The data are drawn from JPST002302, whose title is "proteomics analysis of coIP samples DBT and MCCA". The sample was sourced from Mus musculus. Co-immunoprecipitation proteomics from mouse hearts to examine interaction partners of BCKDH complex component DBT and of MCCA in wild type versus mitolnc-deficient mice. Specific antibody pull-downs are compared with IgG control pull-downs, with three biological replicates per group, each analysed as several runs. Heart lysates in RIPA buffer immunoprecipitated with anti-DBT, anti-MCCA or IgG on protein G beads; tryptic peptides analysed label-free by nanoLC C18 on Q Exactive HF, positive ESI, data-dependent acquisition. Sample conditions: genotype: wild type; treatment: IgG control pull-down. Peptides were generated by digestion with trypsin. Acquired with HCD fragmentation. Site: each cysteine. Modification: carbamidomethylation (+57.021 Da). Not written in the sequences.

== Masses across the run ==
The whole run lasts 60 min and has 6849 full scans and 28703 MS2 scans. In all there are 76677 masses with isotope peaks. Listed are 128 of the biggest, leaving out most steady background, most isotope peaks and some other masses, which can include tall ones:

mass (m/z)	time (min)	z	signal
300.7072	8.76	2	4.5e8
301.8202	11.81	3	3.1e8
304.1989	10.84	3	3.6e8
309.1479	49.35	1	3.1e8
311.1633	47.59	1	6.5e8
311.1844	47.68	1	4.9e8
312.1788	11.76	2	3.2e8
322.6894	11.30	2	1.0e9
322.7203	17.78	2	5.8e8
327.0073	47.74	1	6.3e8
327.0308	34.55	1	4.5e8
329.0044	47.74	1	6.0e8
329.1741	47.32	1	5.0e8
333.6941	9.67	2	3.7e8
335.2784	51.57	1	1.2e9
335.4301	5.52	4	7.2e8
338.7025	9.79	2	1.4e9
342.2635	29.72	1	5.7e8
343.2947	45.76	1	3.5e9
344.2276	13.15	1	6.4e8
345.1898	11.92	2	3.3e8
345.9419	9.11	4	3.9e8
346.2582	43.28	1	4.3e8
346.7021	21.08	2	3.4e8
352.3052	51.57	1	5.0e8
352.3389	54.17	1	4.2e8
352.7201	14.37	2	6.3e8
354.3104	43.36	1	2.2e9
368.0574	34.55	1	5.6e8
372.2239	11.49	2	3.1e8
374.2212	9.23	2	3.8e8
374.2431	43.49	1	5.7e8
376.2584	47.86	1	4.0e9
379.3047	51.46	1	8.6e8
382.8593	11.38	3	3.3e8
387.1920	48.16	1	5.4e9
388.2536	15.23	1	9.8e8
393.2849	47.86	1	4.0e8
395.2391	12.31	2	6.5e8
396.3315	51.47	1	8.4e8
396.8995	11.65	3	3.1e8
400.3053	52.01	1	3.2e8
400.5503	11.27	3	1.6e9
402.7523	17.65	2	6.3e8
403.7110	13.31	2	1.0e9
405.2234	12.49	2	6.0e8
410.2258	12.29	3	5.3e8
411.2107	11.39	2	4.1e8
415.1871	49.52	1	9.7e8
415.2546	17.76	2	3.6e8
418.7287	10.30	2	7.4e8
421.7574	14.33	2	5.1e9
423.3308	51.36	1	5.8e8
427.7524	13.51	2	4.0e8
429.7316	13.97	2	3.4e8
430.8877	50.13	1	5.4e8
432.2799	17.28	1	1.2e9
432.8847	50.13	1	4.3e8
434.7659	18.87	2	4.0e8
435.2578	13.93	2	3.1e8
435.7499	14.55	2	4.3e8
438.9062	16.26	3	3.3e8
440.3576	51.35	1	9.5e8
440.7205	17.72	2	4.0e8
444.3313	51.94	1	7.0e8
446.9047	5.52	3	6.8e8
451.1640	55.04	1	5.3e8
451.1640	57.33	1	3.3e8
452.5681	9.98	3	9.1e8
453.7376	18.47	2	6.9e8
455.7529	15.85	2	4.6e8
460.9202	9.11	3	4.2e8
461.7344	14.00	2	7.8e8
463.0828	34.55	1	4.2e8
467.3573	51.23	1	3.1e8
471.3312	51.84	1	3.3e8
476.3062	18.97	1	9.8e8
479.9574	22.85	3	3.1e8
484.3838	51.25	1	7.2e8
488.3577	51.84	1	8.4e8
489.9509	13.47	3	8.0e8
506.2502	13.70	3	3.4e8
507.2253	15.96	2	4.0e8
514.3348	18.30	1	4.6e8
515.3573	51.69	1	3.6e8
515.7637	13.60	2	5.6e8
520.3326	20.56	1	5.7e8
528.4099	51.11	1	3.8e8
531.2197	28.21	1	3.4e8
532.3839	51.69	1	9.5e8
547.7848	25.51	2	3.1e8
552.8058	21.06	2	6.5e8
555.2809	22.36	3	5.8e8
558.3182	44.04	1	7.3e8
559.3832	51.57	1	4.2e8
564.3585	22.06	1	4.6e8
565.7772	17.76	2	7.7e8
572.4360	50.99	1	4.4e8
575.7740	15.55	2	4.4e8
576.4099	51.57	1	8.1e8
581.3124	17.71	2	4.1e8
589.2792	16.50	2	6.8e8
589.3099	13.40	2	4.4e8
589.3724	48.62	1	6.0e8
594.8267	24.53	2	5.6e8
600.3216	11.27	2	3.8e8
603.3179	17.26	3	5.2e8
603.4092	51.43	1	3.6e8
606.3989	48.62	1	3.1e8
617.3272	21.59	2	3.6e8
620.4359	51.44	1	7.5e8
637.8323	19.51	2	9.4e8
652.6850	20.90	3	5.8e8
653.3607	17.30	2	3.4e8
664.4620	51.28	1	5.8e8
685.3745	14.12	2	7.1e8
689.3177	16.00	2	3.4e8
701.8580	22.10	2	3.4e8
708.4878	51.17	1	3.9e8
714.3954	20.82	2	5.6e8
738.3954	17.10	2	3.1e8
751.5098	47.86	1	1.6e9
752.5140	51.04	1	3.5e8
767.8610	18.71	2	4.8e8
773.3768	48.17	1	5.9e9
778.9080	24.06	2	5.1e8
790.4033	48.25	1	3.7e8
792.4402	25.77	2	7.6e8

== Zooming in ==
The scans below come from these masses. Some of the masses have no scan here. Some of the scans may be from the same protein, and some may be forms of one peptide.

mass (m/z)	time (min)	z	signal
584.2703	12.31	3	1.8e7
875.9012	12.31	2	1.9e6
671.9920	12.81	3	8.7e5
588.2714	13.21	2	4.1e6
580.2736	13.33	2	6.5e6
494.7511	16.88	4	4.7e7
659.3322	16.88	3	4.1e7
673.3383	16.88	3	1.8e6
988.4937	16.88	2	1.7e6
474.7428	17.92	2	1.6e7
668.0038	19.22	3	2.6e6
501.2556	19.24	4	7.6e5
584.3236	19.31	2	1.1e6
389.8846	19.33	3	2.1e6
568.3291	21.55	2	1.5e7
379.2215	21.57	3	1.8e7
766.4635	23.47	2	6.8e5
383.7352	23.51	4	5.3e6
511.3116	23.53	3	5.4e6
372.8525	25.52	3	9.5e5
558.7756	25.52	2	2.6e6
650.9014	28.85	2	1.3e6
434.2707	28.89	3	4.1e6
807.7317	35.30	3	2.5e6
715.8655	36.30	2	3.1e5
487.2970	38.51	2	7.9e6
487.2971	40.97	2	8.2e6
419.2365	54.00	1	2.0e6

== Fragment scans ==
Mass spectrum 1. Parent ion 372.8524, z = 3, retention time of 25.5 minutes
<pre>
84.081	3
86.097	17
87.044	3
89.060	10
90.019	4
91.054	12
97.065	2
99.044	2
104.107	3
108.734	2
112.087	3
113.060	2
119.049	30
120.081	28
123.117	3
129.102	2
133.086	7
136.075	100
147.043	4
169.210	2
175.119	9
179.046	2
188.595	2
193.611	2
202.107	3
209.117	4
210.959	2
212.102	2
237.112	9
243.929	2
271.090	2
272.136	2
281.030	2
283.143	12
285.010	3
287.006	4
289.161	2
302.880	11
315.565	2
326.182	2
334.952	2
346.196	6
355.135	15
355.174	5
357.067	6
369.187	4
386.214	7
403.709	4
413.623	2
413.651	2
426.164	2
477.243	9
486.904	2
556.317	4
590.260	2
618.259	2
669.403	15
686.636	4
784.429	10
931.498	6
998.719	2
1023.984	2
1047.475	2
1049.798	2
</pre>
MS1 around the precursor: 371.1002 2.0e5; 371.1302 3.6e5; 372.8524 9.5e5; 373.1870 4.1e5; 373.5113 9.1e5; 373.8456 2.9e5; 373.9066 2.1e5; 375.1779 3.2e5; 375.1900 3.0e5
Interpretation: YFDLGLPNR plus a sodium ion in place of a proton (+21.982 Da), site not determined (fairly confident, 90%)
Peak identities: imm. Y (136.075); imm. F (120.081); imm. L/I (86.097); y6 (669.403); a2 (283.143); y1 (175.119); y8²⁺ (477.243); y3 (386.214); y3-NH3 (369.187); y7²⁺ (403.709); y5 (556.317); imm. R-NH3 (112.087); y3²⁺ (193.611); y2 (289.161); y2-NH3 (272.136); int. PN (212.102)

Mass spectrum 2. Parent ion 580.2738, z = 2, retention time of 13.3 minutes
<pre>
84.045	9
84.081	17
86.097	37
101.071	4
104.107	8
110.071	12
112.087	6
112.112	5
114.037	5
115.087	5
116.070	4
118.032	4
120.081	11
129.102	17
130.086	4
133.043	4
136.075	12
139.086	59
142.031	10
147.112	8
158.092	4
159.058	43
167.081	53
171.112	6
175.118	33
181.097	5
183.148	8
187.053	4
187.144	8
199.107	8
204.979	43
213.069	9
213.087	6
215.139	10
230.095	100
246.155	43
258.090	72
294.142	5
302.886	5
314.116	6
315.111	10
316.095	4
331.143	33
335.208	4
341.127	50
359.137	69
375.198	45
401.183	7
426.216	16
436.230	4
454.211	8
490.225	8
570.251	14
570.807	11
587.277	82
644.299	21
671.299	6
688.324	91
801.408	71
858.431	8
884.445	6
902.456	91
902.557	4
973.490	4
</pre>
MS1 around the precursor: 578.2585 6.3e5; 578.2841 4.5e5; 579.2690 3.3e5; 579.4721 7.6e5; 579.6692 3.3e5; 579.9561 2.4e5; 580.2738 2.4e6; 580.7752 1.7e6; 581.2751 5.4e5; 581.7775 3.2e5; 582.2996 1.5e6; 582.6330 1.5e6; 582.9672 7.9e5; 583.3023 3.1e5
Interpretation: [Delta:H(2)C(2)]-CATITPDEAR (fairly confident, 90%)
Peak identities: a2 (230.095); y6 (688.324); y8 (902.456); y5 (587.277); b2 (258.090); y7 (801.408); b3 (359.137); b3-H2O (341.127); y3 (375.198); a1 (159.058); y2 (246.155); imm. L/I (86.097); y1 (175.118); a3 (331.143); y5-NH3 (570.251); int. TI (215.139); imm. E-H2O (84.045); y4 (490.225); int. TP (199.107); int. TI-CO (187.144); b4-H2O (454.211); y6-NH3 (671.299); int. PD (213.087); y8-H2O (884.445); int. TP-CO (171.112); imm. R-NH3 (112.087); int. TP-H2O (181.097); y5²⁺ (294.142); imm. C(cam) (133.043); y1-NH3 (158.092); y9 (973.490); b1 (187.053)

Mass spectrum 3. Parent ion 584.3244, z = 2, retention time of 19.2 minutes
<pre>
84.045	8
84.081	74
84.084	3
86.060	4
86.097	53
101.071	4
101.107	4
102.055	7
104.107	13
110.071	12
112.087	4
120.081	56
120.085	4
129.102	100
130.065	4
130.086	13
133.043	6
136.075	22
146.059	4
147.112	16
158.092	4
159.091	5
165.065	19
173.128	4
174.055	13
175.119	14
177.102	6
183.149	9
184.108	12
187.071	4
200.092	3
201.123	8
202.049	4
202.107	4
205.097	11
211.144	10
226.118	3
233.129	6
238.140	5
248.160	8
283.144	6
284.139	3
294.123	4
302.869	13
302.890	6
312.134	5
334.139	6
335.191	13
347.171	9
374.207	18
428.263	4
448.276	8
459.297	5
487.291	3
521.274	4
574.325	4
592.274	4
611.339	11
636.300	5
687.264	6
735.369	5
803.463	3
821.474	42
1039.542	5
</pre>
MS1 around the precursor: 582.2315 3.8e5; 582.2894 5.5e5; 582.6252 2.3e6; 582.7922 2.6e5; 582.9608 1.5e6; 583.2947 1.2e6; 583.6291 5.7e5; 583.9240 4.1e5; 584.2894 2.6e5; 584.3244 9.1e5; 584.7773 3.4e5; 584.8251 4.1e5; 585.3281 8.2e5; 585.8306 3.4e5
Interpretation: KW[Dioxidation]PLYLSTK (fairly confident, 90%)
Peak identities: y1-H2O (129.102); imm. K-NH3 (84.081); imm. L/I (86.097); y7 (821.474); imm. Y (136.075); int. PLY (374.207); y1 (147.112); y1-NH3 (130.086); y3 (335.191); y5 (611.339); b2 (347.171); y4 (448.276); y2 (248.160); imm. W (159.091); y8 (1039.542); int. W[Dioxidation]PLY (592.274); a1 (101.107); int. PLYLS (574.325); int. PLYL (487.291); y7-H2O (803.463)

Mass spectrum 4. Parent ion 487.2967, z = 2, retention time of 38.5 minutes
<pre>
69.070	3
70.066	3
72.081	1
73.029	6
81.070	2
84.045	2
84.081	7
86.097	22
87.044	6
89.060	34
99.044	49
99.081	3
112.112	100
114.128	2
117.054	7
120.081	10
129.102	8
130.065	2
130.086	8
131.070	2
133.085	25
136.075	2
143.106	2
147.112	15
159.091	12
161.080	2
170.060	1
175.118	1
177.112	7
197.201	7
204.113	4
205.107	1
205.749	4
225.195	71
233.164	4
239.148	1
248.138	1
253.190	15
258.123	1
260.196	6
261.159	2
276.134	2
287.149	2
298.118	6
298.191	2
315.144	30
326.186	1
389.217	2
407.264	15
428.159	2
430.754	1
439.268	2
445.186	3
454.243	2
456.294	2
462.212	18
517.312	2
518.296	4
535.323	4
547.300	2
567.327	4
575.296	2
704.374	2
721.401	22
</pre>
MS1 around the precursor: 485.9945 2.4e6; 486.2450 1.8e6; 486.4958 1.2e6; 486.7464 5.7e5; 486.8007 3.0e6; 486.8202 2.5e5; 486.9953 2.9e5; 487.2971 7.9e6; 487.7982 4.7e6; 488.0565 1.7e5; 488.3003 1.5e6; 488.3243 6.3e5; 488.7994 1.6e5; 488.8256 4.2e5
Interpretation: [Delta:H(2)C(2)]-IIWQFIK (fairly confident, 90%)
Peak identities: a1 (112.112); a2 (225.195); int. WQ (315.144); imm. L/I (86.097); y5 (721.401); int. WQF (462.212); y3 (407.264); b2 (253.190); y1 (147.112); imm. W (159.091); imm. F (120.081); y1-NH3 (130.086); y1-H2O (129.102); imm. K-NH3 (84.081); y2 (260.196); y4 (535.323); y4-NH3 (518.296); int. FI-CO (233.164); b4 (567.327); int. QF (276.134); int. QFI (389.217); imm. Q-NH3 (84.045); y4-H2O (517.312); b3 (439.268); y5-NH3 (704.374); int. IWQF (575.296); int. FI (261.159); int. WQ-CO (287.149); int. QF-CO (248.138)

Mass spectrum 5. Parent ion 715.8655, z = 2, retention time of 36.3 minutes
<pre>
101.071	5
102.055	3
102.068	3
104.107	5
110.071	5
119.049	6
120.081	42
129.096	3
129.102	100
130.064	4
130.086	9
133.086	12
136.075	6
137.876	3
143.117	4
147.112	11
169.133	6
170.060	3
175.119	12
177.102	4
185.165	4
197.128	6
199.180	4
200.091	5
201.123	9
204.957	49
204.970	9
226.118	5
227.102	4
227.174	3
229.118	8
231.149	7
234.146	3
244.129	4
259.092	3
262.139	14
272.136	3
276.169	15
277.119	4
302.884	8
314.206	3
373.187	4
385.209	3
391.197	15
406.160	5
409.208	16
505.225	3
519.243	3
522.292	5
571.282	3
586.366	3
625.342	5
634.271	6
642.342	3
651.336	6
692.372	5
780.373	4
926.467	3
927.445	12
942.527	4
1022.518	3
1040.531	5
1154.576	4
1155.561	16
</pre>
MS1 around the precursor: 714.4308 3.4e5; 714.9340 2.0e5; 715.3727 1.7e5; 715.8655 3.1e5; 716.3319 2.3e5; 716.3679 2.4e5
Interpretation: FKDIFQ[Deamidated]EIFDK (confident, 99%)
Peak identities: y1-H2O (129.102); imm. F (120.081); y9 (1155.561); y3 (409.208); b3 (391.197); b2 (276.169); y2 (262.139); y7 (927.445); y1 (147.112); y1-NH3 (130.086); y5 (651.336); y8 (1040.531); y4 (522.292); int. FQ[Deamidated]E (406.160); y6 (780.373); y2-H2O (244.129); b3-H2O (373.187); b8 (1022.518); int. IFQ[Deamidated]E (519.243); imm. E (102.055)

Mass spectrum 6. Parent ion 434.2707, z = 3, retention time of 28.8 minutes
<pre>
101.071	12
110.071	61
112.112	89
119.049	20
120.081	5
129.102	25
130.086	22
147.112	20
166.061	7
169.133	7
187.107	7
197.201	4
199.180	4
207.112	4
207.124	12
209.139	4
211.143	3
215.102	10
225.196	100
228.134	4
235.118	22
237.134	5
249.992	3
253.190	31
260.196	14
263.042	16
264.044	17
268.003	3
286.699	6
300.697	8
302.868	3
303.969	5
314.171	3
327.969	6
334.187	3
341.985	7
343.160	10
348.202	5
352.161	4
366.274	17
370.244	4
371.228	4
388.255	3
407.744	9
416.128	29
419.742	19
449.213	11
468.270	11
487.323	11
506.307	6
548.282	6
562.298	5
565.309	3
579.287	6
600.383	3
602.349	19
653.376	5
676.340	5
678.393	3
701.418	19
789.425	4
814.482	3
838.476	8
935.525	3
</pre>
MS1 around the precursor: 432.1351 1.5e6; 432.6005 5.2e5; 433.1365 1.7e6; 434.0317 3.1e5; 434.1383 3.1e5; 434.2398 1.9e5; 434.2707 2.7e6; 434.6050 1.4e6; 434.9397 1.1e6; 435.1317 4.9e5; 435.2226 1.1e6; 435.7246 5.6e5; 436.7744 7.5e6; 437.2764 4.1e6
Interpretation: [Delta:H(2)C(2)]-LILPHVDVQLK (fairly confident, 85%)
Peak identities: a2 (225.196); a1 (112.112); imm. H (110.071); b2 (253.190); y1-H2O (129.102); y1-NH3 (130.086); int. PH (235.118); y1 (147.112); y5 (602.349); y6 (701.418); y7²⁺ (419.742); b3 (366.274); y2 (260.196); imm. Q (101.071); int. PH-CO (207.124); y8²⁺ (468.270); int. PHVD (449.213); y4 (487.323); int. DVQ (343.160); int. VD (215.102); b7²⁺ (407.744); b5²⁺ (300.697); y7 (838.476); int. VD-CO (187.107); int. PHVDV (548.282); int. HV (237.134); int. PHVDVQ (676.340); int. LPH (348.202); int. VQ (228.134); int. HV-CO (209.139); y3-NH3 (371.228); int. HVD (352.161); y3-H2O (370.244); int. LP (211.143); b7 (814.482); y3 (388.255); y8 (935.525); b5 (600.383); int. PHV (334.187); int. VDV (314.171)

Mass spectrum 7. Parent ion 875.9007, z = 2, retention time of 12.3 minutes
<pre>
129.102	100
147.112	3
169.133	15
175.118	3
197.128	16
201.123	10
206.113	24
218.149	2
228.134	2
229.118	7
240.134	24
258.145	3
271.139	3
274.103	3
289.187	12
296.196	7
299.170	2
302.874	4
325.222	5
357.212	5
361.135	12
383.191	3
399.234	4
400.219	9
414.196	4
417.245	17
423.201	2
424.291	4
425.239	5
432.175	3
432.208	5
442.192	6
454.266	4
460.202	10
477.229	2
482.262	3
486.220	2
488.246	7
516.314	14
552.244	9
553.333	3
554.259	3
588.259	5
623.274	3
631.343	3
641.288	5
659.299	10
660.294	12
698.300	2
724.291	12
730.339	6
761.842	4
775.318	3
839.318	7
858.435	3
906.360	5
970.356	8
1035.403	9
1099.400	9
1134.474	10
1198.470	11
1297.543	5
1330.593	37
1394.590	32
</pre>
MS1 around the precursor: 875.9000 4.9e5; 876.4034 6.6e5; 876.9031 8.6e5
Interpretation: VEKPVVEMDGDEM[Oxidation]TR (confident, 99%)
Peak identities: y12-CH4SO (1330.593); y12 (1394.590); y6 (724.291); y6-CH4SO (660.294); y10 (1198.470); a2 (201.123); y10-CH4SO (1134.474); y4 (552.244); y9 (1099.400); y9-CH4SO (1035.403); y8 (970.356); int. PVV (296.196); b2 (229.118); y4-CH4SO (488.246); y7 (839.318); y8-CH4SO (906.360); int. KPV (325.222); y11 (1297.543); b3 (357.212); int. PVVE (425.239); int. KPVV (424.291); b4 (454.266); y13²⁺ (761.842); y1 (175.118); b5 (553.333); y7-CH4SO (775.318); y3 (423.201)

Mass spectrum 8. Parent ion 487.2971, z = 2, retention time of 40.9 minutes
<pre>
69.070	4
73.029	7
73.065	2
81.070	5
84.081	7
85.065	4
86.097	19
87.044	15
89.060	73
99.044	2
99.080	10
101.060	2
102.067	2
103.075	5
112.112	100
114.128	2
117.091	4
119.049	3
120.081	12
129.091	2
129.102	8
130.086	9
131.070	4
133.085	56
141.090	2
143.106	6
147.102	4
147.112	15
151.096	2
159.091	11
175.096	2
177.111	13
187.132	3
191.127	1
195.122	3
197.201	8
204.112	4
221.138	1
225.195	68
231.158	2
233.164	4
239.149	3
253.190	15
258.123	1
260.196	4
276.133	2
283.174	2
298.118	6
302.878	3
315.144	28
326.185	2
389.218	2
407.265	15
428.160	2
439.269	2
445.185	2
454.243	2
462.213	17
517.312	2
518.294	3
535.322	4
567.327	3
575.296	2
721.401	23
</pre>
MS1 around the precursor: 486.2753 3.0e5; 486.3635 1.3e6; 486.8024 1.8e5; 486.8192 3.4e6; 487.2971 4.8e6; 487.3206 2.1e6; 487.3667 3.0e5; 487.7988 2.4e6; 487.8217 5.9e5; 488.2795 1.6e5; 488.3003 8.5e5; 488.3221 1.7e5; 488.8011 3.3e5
The same precursor as scan 4, but 2 min later. Recurring here: that scan's b2, b3, b4, y1, y2, y3, y4 and y5.
Interpretation: [Delta:H(2)C(2)]-IIWQFIK (fairly confident, 90%)
Peak identities: a1 (112.112); a2 (225.195); int. WQ (315.144); y5 (721.401); imm. L/I (86.097); int. WQF (462.213); y1 (147.112); y3 (407.265); b2 (253.190); imm. F (120.081); imm. W (159.091); y1-NH3 (130.086); y1-H2O (129.102); imm. K-NH3 (84.081); y2 (260.196); y4 (535.322); y4-NH3 (518.294); b4 (567.327); y4-H2O (517.312); int. QF (276.133); b3 (439.269); int. QFI (389.218); int. IWQF (575.296)

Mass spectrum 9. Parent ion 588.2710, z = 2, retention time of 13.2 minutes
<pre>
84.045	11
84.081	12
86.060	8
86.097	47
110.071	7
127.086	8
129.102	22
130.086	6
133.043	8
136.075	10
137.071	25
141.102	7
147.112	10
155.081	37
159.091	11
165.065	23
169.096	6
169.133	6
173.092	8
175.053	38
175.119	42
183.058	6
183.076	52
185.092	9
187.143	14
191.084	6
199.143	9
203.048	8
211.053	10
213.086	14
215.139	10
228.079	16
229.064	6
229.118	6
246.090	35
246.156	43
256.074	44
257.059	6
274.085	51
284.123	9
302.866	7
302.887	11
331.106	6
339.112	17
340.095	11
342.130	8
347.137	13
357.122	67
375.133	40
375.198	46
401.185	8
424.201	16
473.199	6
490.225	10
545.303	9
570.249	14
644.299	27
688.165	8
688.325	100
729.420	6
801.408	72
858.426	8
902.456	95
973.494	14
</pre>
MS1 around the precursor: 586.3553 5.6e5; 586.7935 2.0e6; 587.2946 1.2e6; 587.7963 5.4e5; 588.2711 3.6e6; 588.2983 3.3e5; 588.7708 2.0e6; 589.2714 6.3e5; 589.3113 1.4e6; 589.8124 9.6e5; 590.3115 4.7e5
Compared with scan 2, the neutral mass is about 15.99 Da heavier. Recurring here: that scan's y1, y2, y3, y4, y6, y7, y8 and y9. Moved by the same mass: scan 2's b1 to 203.048, b2 to 274.085, b3 to 375.133.
Interpretation: [Acetyl]-CATITPDEAR (fairly confident, 90%)
Peak identities: y6 (688.325); y8 (902.456); y7 (801.408); b3-H2O (357.122); b2 (274.085); imm. L/I (86.097); y3 (375.198); b2-H2O (256.074); y2 (246.156); y1 (175.119); b3 (375.133); a1 (175.053); int. AT-H2O (155.081); a2 (246.090); int. PD (213.086); y5-NH3 (570.249); y9 (973.494); int. TI-CO (187.143); a3 (347.137); imm. E-H2O (84.045); int. TI (215.139); y4 (490.225); int. PD-CO (185.092); int. AT (173.092); b1 (203.048); int. PDE (342.130); imm. C(cam) (133.043); y4-NH3 (473.199)

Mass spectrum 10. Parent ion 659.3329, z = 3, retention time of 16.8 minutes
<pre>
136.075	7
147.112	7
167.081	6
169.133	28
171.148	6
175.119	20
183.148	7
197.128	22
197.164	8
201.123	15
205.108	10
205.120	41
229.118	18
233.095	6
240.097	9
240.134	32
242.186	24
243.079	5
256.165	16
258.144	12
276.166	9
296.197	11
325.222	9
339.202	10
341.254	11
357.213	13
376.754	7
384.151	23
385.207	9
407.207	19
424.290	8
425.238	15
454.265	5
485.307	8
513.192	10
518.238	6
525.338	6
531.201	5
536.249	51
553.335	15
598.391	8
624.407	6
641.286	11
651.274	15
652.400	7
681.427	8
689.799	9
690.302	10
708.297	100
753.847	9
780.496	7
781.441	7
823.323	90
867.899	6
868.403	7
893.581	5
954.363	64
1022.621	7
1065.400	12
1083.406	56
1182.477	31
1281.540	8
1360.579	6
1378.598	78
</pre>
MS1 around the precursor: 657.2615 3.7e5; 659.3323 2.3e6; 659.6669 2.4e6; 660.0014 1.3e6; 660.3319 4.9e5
Interpretation: IKVEKPVVEMDGDEMTR (confident, 99%)
Peak identities: y6 (708.297); y7 (823.323); y12 (1378.598); y8 (954.363); y9 (1083.406); y4 (536.249); int. EK-H2O (240.134); y10 (1182.477); int. PV-CO (169.133); b2 (242.186); int. PV (197.128); y1 (175.119); y3 (407.207); int. VE (229.118); int. PVVE (425.238); int. VE-CO (201.123); y5 (651.274); int. KVE (357.213); int. EK (258.144); y9-H2O (1065.400); b3 (341.254); int. PVV (296.197); y12²⁺ iso1 (690.302); int. KVE-H2O (339.202); y12²⁺ (689.799); int. KPV (325.222); y13²⁺ (753.847); y2 (276.166); y11 (1281.540); b5 (598.391); int. KVEK (485.307); int. KPVV (424.290); y15²⁺ iso1 (868.403); b9 (1022.621); y12-H2O (1360.579); y4-H2O (518.238); y15²⁺ (867.899); int. MT (233.095); int. VEKP (454.265); b8 (893.581)

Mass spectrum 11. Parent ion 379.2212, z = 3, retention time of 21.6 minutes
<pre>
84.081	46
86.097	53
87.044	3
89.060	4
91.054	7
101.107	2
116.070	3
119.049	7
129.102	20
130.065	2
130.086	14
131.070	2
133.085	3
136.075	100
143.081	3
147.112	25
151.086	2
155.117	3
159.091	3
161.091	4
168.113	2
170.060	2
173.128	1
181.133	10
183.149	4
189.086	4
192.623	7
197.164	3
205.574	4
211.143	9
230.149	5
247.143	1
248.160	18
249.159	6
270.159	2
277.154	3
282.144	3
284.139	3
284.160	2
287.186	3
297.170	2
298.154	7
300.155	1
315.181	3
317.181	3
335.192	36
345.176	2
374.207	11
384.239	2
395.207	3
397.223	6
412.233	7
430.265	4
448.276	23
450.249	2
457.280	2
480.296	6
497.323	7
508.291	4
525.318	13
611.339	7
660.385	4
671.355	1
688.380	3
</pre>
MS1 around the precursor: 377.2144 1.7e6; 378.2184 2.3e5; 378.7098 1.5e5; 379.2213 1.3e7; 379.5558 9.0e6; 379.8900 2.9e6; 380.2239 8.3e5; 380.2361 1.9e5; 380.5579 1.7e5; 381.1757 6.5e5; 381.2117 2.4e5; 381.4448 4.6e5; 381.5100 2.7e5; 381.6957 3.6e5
Compared with scan 3, this peptide measures about 31.99 Da lighter. Recurring here: that scan's y1, y2, y3, y4 and y5. Shifted by that mass: that scan's b2 to 315.181.
Interpretation: KWPLYLSTK (confident, 99%)
Peak identities: imm. Y (136.075); imm. L/I (86.097); imm. K-NH3 (84.081); y3 (335.192); y1 (147.112); y4 (448.276); y1-H2O (129.102); y2 (248.160); y1-NH3 (130.086); b4 (525.318); int. PLY (374.207); int. PL (211.143); b3 (412.233); y5 (611.339); b2-NH3 (298.154); a4 (497.323); int. WPL (397.223); int. LY-CO (249.159); y2-H2O (230.149); b4-NH3 (508.291); y4-H2O (430.265); a5 (660.385); int. PL-CO (183.149); int. ST (189.086); int. ST-CO (161.091); b2 (315.181); int. WP (284.139); b3-NH3 (395.207); int. LY (277.154); y2-NH3²⁺ (116.070); y3-H2O (317.181); b5 (688.380); imm. W (159.091); a2 (287.186); a1 (101.107); b2-H2O (297.170); a3 (384.239); b5-NH3 (671.355)

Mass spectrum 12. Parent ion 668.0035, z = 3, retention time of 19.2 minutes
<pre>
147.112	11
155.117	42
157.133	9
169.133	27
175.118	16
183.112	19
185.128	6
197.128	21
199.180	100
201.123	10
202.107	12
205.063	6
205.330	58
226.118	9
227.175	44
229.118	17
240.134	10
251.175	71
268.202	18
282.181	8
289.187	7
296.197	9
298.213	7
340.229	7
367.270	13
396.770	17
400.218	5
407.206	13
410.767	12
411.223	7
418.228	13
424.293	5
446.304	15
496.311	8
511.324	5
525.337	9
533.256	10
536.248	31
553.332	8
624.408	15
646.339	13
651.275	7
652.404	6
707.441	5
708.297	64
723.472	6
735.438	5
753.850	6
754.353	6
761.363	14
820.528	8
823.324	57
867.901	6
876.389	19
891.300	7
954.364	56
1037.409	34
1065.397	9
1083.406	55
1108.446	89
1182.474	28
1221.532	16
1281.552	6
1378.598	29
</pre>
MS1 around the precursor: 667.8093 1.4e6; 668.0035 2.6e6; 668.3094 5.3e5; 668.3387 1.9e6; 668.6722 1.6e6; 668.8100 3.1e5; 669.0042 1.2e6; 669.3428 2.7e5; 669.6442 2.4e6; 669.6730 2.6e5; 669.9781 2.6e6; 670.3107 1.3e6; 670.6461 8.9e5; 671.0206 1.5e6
Compared with scan 10, this peptide measures about 26.01 Da heavier. Recurring here: that scan's y7, y8, y9, y10, y11, y12, y13²⁺ and y15²⁺. Moved by the same mass: scan 10's b2 to 268.202, b3 to 367.270, b5 to 624.408.
Interpretation: [Delta:H(2)C(2)]-IKVEKPVVEMDGDEMTR (fairly confident, 85%)
Peak identities: b2-NH3 (251.175); y6 (708.297); y7 (823.324); y8 (954.364); y9 (1083.406); y4 (536.248); y12 (1378.598); y10 (1182.474); int. PV-CO (169.133); int. PV (197.128); b2 (268.202); int. VE (229.118); y1 (175.118); b5 (624.408); y3 (407.206); b3 (367.270); b7²⁺ (410.767); int. VE-CO (201.123); int. PVV (296.197); y9-H2O (1065.397); b4 (496.311); b7 (820.528); y5 (651.275); y13²⁺ iso1 (754.353); y13²⁺ (753.850); y15²⁺ (867.901); y11 (1281.552); int. KPVV (424.293)

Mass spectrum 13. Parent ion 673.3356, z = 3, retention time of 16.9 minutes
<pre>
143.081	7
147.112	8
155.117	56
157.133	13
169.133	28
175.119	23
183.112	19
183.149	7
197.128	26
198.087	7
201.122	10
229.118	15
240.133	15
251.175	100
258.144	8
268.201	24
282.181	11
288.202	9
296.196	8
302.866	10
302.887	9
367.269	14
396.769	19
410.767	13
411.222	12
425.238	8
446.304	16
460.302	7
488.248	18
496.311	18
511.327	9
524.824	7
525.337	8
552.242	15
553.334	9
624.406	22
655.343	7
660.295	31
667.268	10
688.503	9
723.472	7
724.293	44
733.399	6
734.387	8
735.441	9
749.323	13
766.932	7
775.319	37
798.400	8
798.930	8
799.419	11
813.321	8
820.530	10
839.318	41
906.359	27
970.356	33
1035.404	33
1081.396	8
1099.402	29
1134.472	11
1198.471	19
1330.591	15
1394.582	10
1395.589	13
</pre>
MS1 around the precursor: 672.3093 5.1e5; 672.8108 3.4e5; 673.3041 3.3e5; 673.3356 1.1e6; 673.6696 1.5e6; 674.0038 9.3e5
Relative to scan 12, the neutral mass is about 16.00 Da heavier. Shared peaks include that scan's b2, b3, b4, b5, b7, b7²⁺ and y1. Shifted by that mass: that scan's y4 to 552.242, y5 to 667.268, y6 to 724.293, y7 to 839.318, y8 to 970.356.
Interpretation: [Delta:H(2)C(2)]-IKVEKPVVEMDGDEM[Oxidation]TR (fairly confident, 90%)
Peak identities: b2-NH3 (251.175); y6 (724.293); y7 (839.318); y7-CH4SO (775.319); y9-CH4SO (1035.404); y8 (970.356); y6-CH4SO (660.295); y9 (1099.402); int. PV-CO (169.133); y8-CH4SO (906.359); int. PV (197.128); b2 (268.201); y1 (175.119); b5 (624.406); y10 (1198.471); y4-CH4SO (488.248); b4 (496.311); int. EK-H2O (240.133); y12-CH4SO (1330.591); y4 (552.242); int. VE (229.118); b3 (367.269); b7²⁺ (410.767); y12 iso1 (1395.589); y10-CH4SO (1134.472); int. VE-CO (201.122); b7 (820.530); y12 (1394.582); y5 (667.268); int. PVV (296.196); int. EK (258.144); b14²⁺ (798.400); int. PVVE (425.238); y9-H2O (1081.396); b8²⁺ (460.302); b9²⁺ (524.824)

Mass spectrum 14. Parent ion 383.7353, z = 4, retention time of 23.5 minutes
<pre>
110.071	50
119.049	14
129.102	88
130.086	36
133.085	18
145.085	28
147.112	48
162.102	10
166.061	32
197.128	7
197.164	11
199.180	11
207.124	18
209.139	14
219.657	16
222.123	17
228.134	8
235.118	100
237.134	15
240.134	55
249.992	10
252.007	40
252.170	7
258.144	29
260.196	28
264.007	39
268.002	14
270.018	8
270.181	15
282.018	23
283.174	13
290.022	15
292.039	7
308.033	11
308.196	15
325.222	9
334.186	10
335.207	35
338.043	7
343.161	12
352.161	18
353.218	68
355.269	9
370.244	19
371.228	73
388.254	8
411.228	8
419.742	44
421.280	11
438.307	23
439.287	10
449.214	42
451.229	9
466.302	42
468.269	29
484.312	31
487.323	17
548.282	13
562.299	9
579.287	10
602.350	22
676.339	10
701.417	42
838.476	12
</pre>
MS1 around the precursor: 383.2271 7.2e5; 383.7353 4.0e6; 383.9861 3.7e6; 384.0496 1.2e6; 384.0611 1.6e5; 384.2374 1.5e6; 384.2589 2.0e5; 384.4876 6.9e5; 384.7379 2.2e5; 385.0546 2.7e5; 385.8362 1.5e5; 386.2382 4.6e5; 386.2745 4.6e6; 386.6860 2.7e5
Compared with scan 6, the neutral mass is about 231.12 Da heavier. Recurring here: that scan's y2, y3, y4, y5, y6, y7, y7²⁺ and y8²⁺. Shifted by that mass: that scan's b2 to 484.312 (b4 here).
Interpretation: EKLILPHVDVQLK (confident, 99%)
Peak identities: int. PH (235.118); y1-H2O (129.102); b3 (371.228); b3-H2O (353.218); b2-H2O (240.134); imm. H (110.071); y1 (147.112); y7²⁺ (419.742); y6 (701.417); int. PHVD (449.214); b4-H2O (466.302); y1-NH3 (130.086); b4 (484.312); b2 (258.144); y8²⁺ (468.269); y2 (260.196); y5 (602.350); y3-H2O (370.244); int. PH-CO (207.124); int. HVD (352.161); y4 (487.323); int. HV (237.134); int. HV-CO (209.139); int. PHVDV (548.282); y7 (838.476); int. DVQ (343.161); int. PHVDVQ (676.339); int. PHV (334.186); int. HVDV (451.229); int. KLI (355.269); y7-NH3²⁺ (411.228); int. VQ (228.134); y3 (388.254)

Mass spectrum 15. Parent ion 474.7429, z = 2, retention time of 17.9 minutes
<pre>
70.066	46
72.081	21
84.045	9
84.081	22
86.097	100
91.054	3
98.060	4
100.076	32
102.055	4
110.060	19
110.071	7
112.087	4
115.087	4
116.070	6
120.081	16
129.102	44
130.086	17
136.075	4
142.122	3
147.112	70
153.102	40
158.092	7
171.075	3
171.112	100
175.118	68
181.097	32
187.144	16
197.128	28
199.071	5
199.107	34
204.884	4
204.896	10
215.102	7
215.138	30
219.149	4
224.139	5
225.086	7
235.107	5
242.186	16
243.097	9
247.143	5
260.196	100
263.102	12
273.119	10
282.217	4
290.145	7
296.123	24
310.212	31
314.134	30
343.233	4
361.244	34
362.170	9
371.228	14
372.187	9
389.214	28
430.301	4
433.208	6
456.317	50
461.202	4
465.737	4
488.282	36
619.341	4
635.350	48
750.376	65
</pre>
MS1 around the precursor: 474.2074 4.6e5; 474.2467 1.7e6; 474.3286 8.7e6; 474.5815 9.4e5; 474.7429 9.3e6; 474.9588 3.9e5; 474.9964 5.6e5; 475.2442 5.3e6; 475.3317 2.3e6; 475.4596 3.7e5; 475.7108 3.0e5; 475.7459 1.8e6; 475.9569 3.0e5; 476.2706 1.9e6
Interpretation: [Delta:H(2)C(2)]-ATDFVVDR (fairly confident, 85%)
Peak identities: a2 (171.112); y1 (175.118); y6 (750.376); y5 (635.350); a1 (70.066); y4 (488.282); b2 (199.107); b2-H2O (181.097); b3 (314.134); y3 (389.214); b3-H2O (296.123); imm. V (72.081); imm. F (120.081); int. DF (263.102); y2-NH3 (273.119); y3-NH3 (372.187); int. DFV (362.170); y2 (290.145); y1-NH3 (158.092); int. VD (215.102); a4 (433.208); int. DF-CO (235.107); int. FV (247.143); prec-H2O²⁺ (465.737); int. FV-CO (219.149); b1 (98.060); b4 (461.202); imm. R-NH3 (112.087)

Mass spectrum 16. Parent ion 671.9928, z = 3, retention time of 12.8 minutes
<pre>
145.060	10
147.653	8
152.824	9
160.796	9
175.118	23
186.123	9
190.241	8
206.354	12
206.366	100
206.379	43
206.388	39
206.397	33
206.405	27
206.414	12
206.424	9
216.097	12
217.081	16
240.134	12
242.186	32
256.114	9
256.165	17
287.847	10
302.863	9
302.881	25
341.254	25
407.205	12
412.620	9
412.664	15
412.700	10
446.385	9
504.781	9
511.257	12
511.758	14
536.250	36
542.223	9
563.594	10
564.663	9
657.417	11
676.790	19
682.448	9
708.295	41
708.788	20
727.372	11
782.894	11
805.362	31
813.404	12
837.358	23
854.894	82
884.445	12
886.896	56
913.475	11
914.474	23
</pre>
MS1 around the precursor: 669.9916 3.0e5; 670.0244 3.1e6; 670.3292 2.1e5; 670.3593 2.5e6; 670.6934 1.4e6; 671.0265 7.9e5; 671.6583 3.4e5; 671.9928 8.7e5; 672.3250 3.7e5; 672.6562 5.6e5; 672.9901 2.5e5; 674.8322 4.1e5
Interpretation: IKVEKPVVEM[Oxidation]DGDEMTR + a sodium ion in place of a proton (+21.982 Da) (site open) (tentative, 40%)
Peak identities: y15-CH4SO²⁺ (854.894); y15²⁺ (886.896); y6 (708.295); y4 (536.250); b2 (242.186); y14-CH4SO²⁺ (805.362); b3 (341.254); y1 (175.118); y14²⁺ (837.358); y12²⁺ (708.788); y12-CH4SO²⁺ (676.790); y3 (407.205)

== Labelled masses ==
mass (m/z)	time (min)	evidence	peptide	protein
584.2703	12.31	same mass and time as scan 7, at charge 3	VEKPVVEMDGDEM[Oxidation]TR	Idh2
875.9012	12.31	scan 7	VEKPVVEMDGDEM[Oxidation]TR	Idh2
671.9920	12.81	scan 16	IKVEKPVVEM[Oxidation]DGDEMTR and a sodium ion in place of a proton (+21.982 Da), position not fixed by the fragments (only a guess)	Idh2, if the peptide is right
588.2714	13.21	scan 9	[Acetyl]-CATITPDEAR	Idh2
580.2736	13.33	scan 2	[Delta:H(2)C(2)]-CATITPDEAR	Idh2
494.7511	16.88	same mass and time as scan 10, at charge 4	IKVEKPVVEMDGDEMTR	Idh2
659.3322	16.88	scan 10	IKVEKPVVEMDGDEMTR	Idh2
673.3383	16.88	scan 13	[Delta:H(2)C(2)]-IKVEKPVVEMDGDEM[Oxidation]TR	Idh2
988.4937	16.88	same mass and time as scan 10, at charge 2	IKVEKPVVEMDGDEMTR	Idh2
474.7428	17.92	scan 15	[Delta:H(2)C(2)]-ATDFVVDR	Idh2
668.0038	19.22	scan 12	[Delta:H(2)C(2)]-IKVEKPVVEMDGDEMTR	Idh2
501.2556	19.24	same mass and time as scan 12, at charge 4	[Delta:H(2)C(2)]-IKVEKPVVEMDGDEMTR	Idh2
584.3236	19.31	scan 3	KW[Dioxidation]PLYLSTK	Idh2
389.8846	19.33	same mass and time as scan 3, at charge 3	KW[Dioxidation]PLYLSTK	Idh2
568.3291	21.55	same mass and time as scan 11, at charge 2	KWPLYLSTK	Idh2
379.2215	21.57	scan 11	KWPLYLSTK	Idh2
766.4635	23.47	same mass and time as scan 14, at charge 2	EKLILPHVDVQLK	Idh2
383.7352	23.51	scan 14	EKLILPHVDVQLK	Idh2
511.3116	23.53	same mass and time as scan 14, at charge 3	EKLILPHVDVQLK	Idh2
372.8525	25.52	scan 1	YFDLGLPNR + a sodium ion in place of a proton (+21.982 Da) (site open)	Idh2
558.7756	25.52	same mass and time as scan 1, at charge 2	YFDLGLPNR plus a sodium ion in place of a proton (+21.982 Da), site not determined	Idh2
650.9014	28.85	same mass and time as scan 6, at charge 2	[Delta:H(2)C(2)]-LILPHVDVQLK	Idh2
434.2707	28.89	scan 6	[Delta:H(2)C(2)]-LILPHVDVQLK	Idh2
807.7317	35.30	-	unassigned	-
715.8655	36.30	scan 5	FKDIFQ[Deamidated]EIFDK	Idh2
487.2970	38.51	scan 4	[Delta:H(2)C(2)]-IIWQFIK	Idh2 (or a close relative)
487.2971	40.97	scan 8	[Delta:H(2)C(2)]-IIWQFIK	Idh2 (or a close relative)
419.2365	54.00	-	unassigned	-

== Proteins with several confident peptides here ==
- Scans 1, 2, 3, 4, 5, 6, 7, 8, 9, 10, 11, 12, 13, 14 and 15: 10 peptides of Isocitrate dehydrogenase [NADP], mitochondrial (Idh2, P54071). These scans cover residues 44-89, 113-122, 181-188, 243-251 and 262-272 of its 452 residues. 1 of the peptides could also come from a close relative. Scan 16 may belong here too.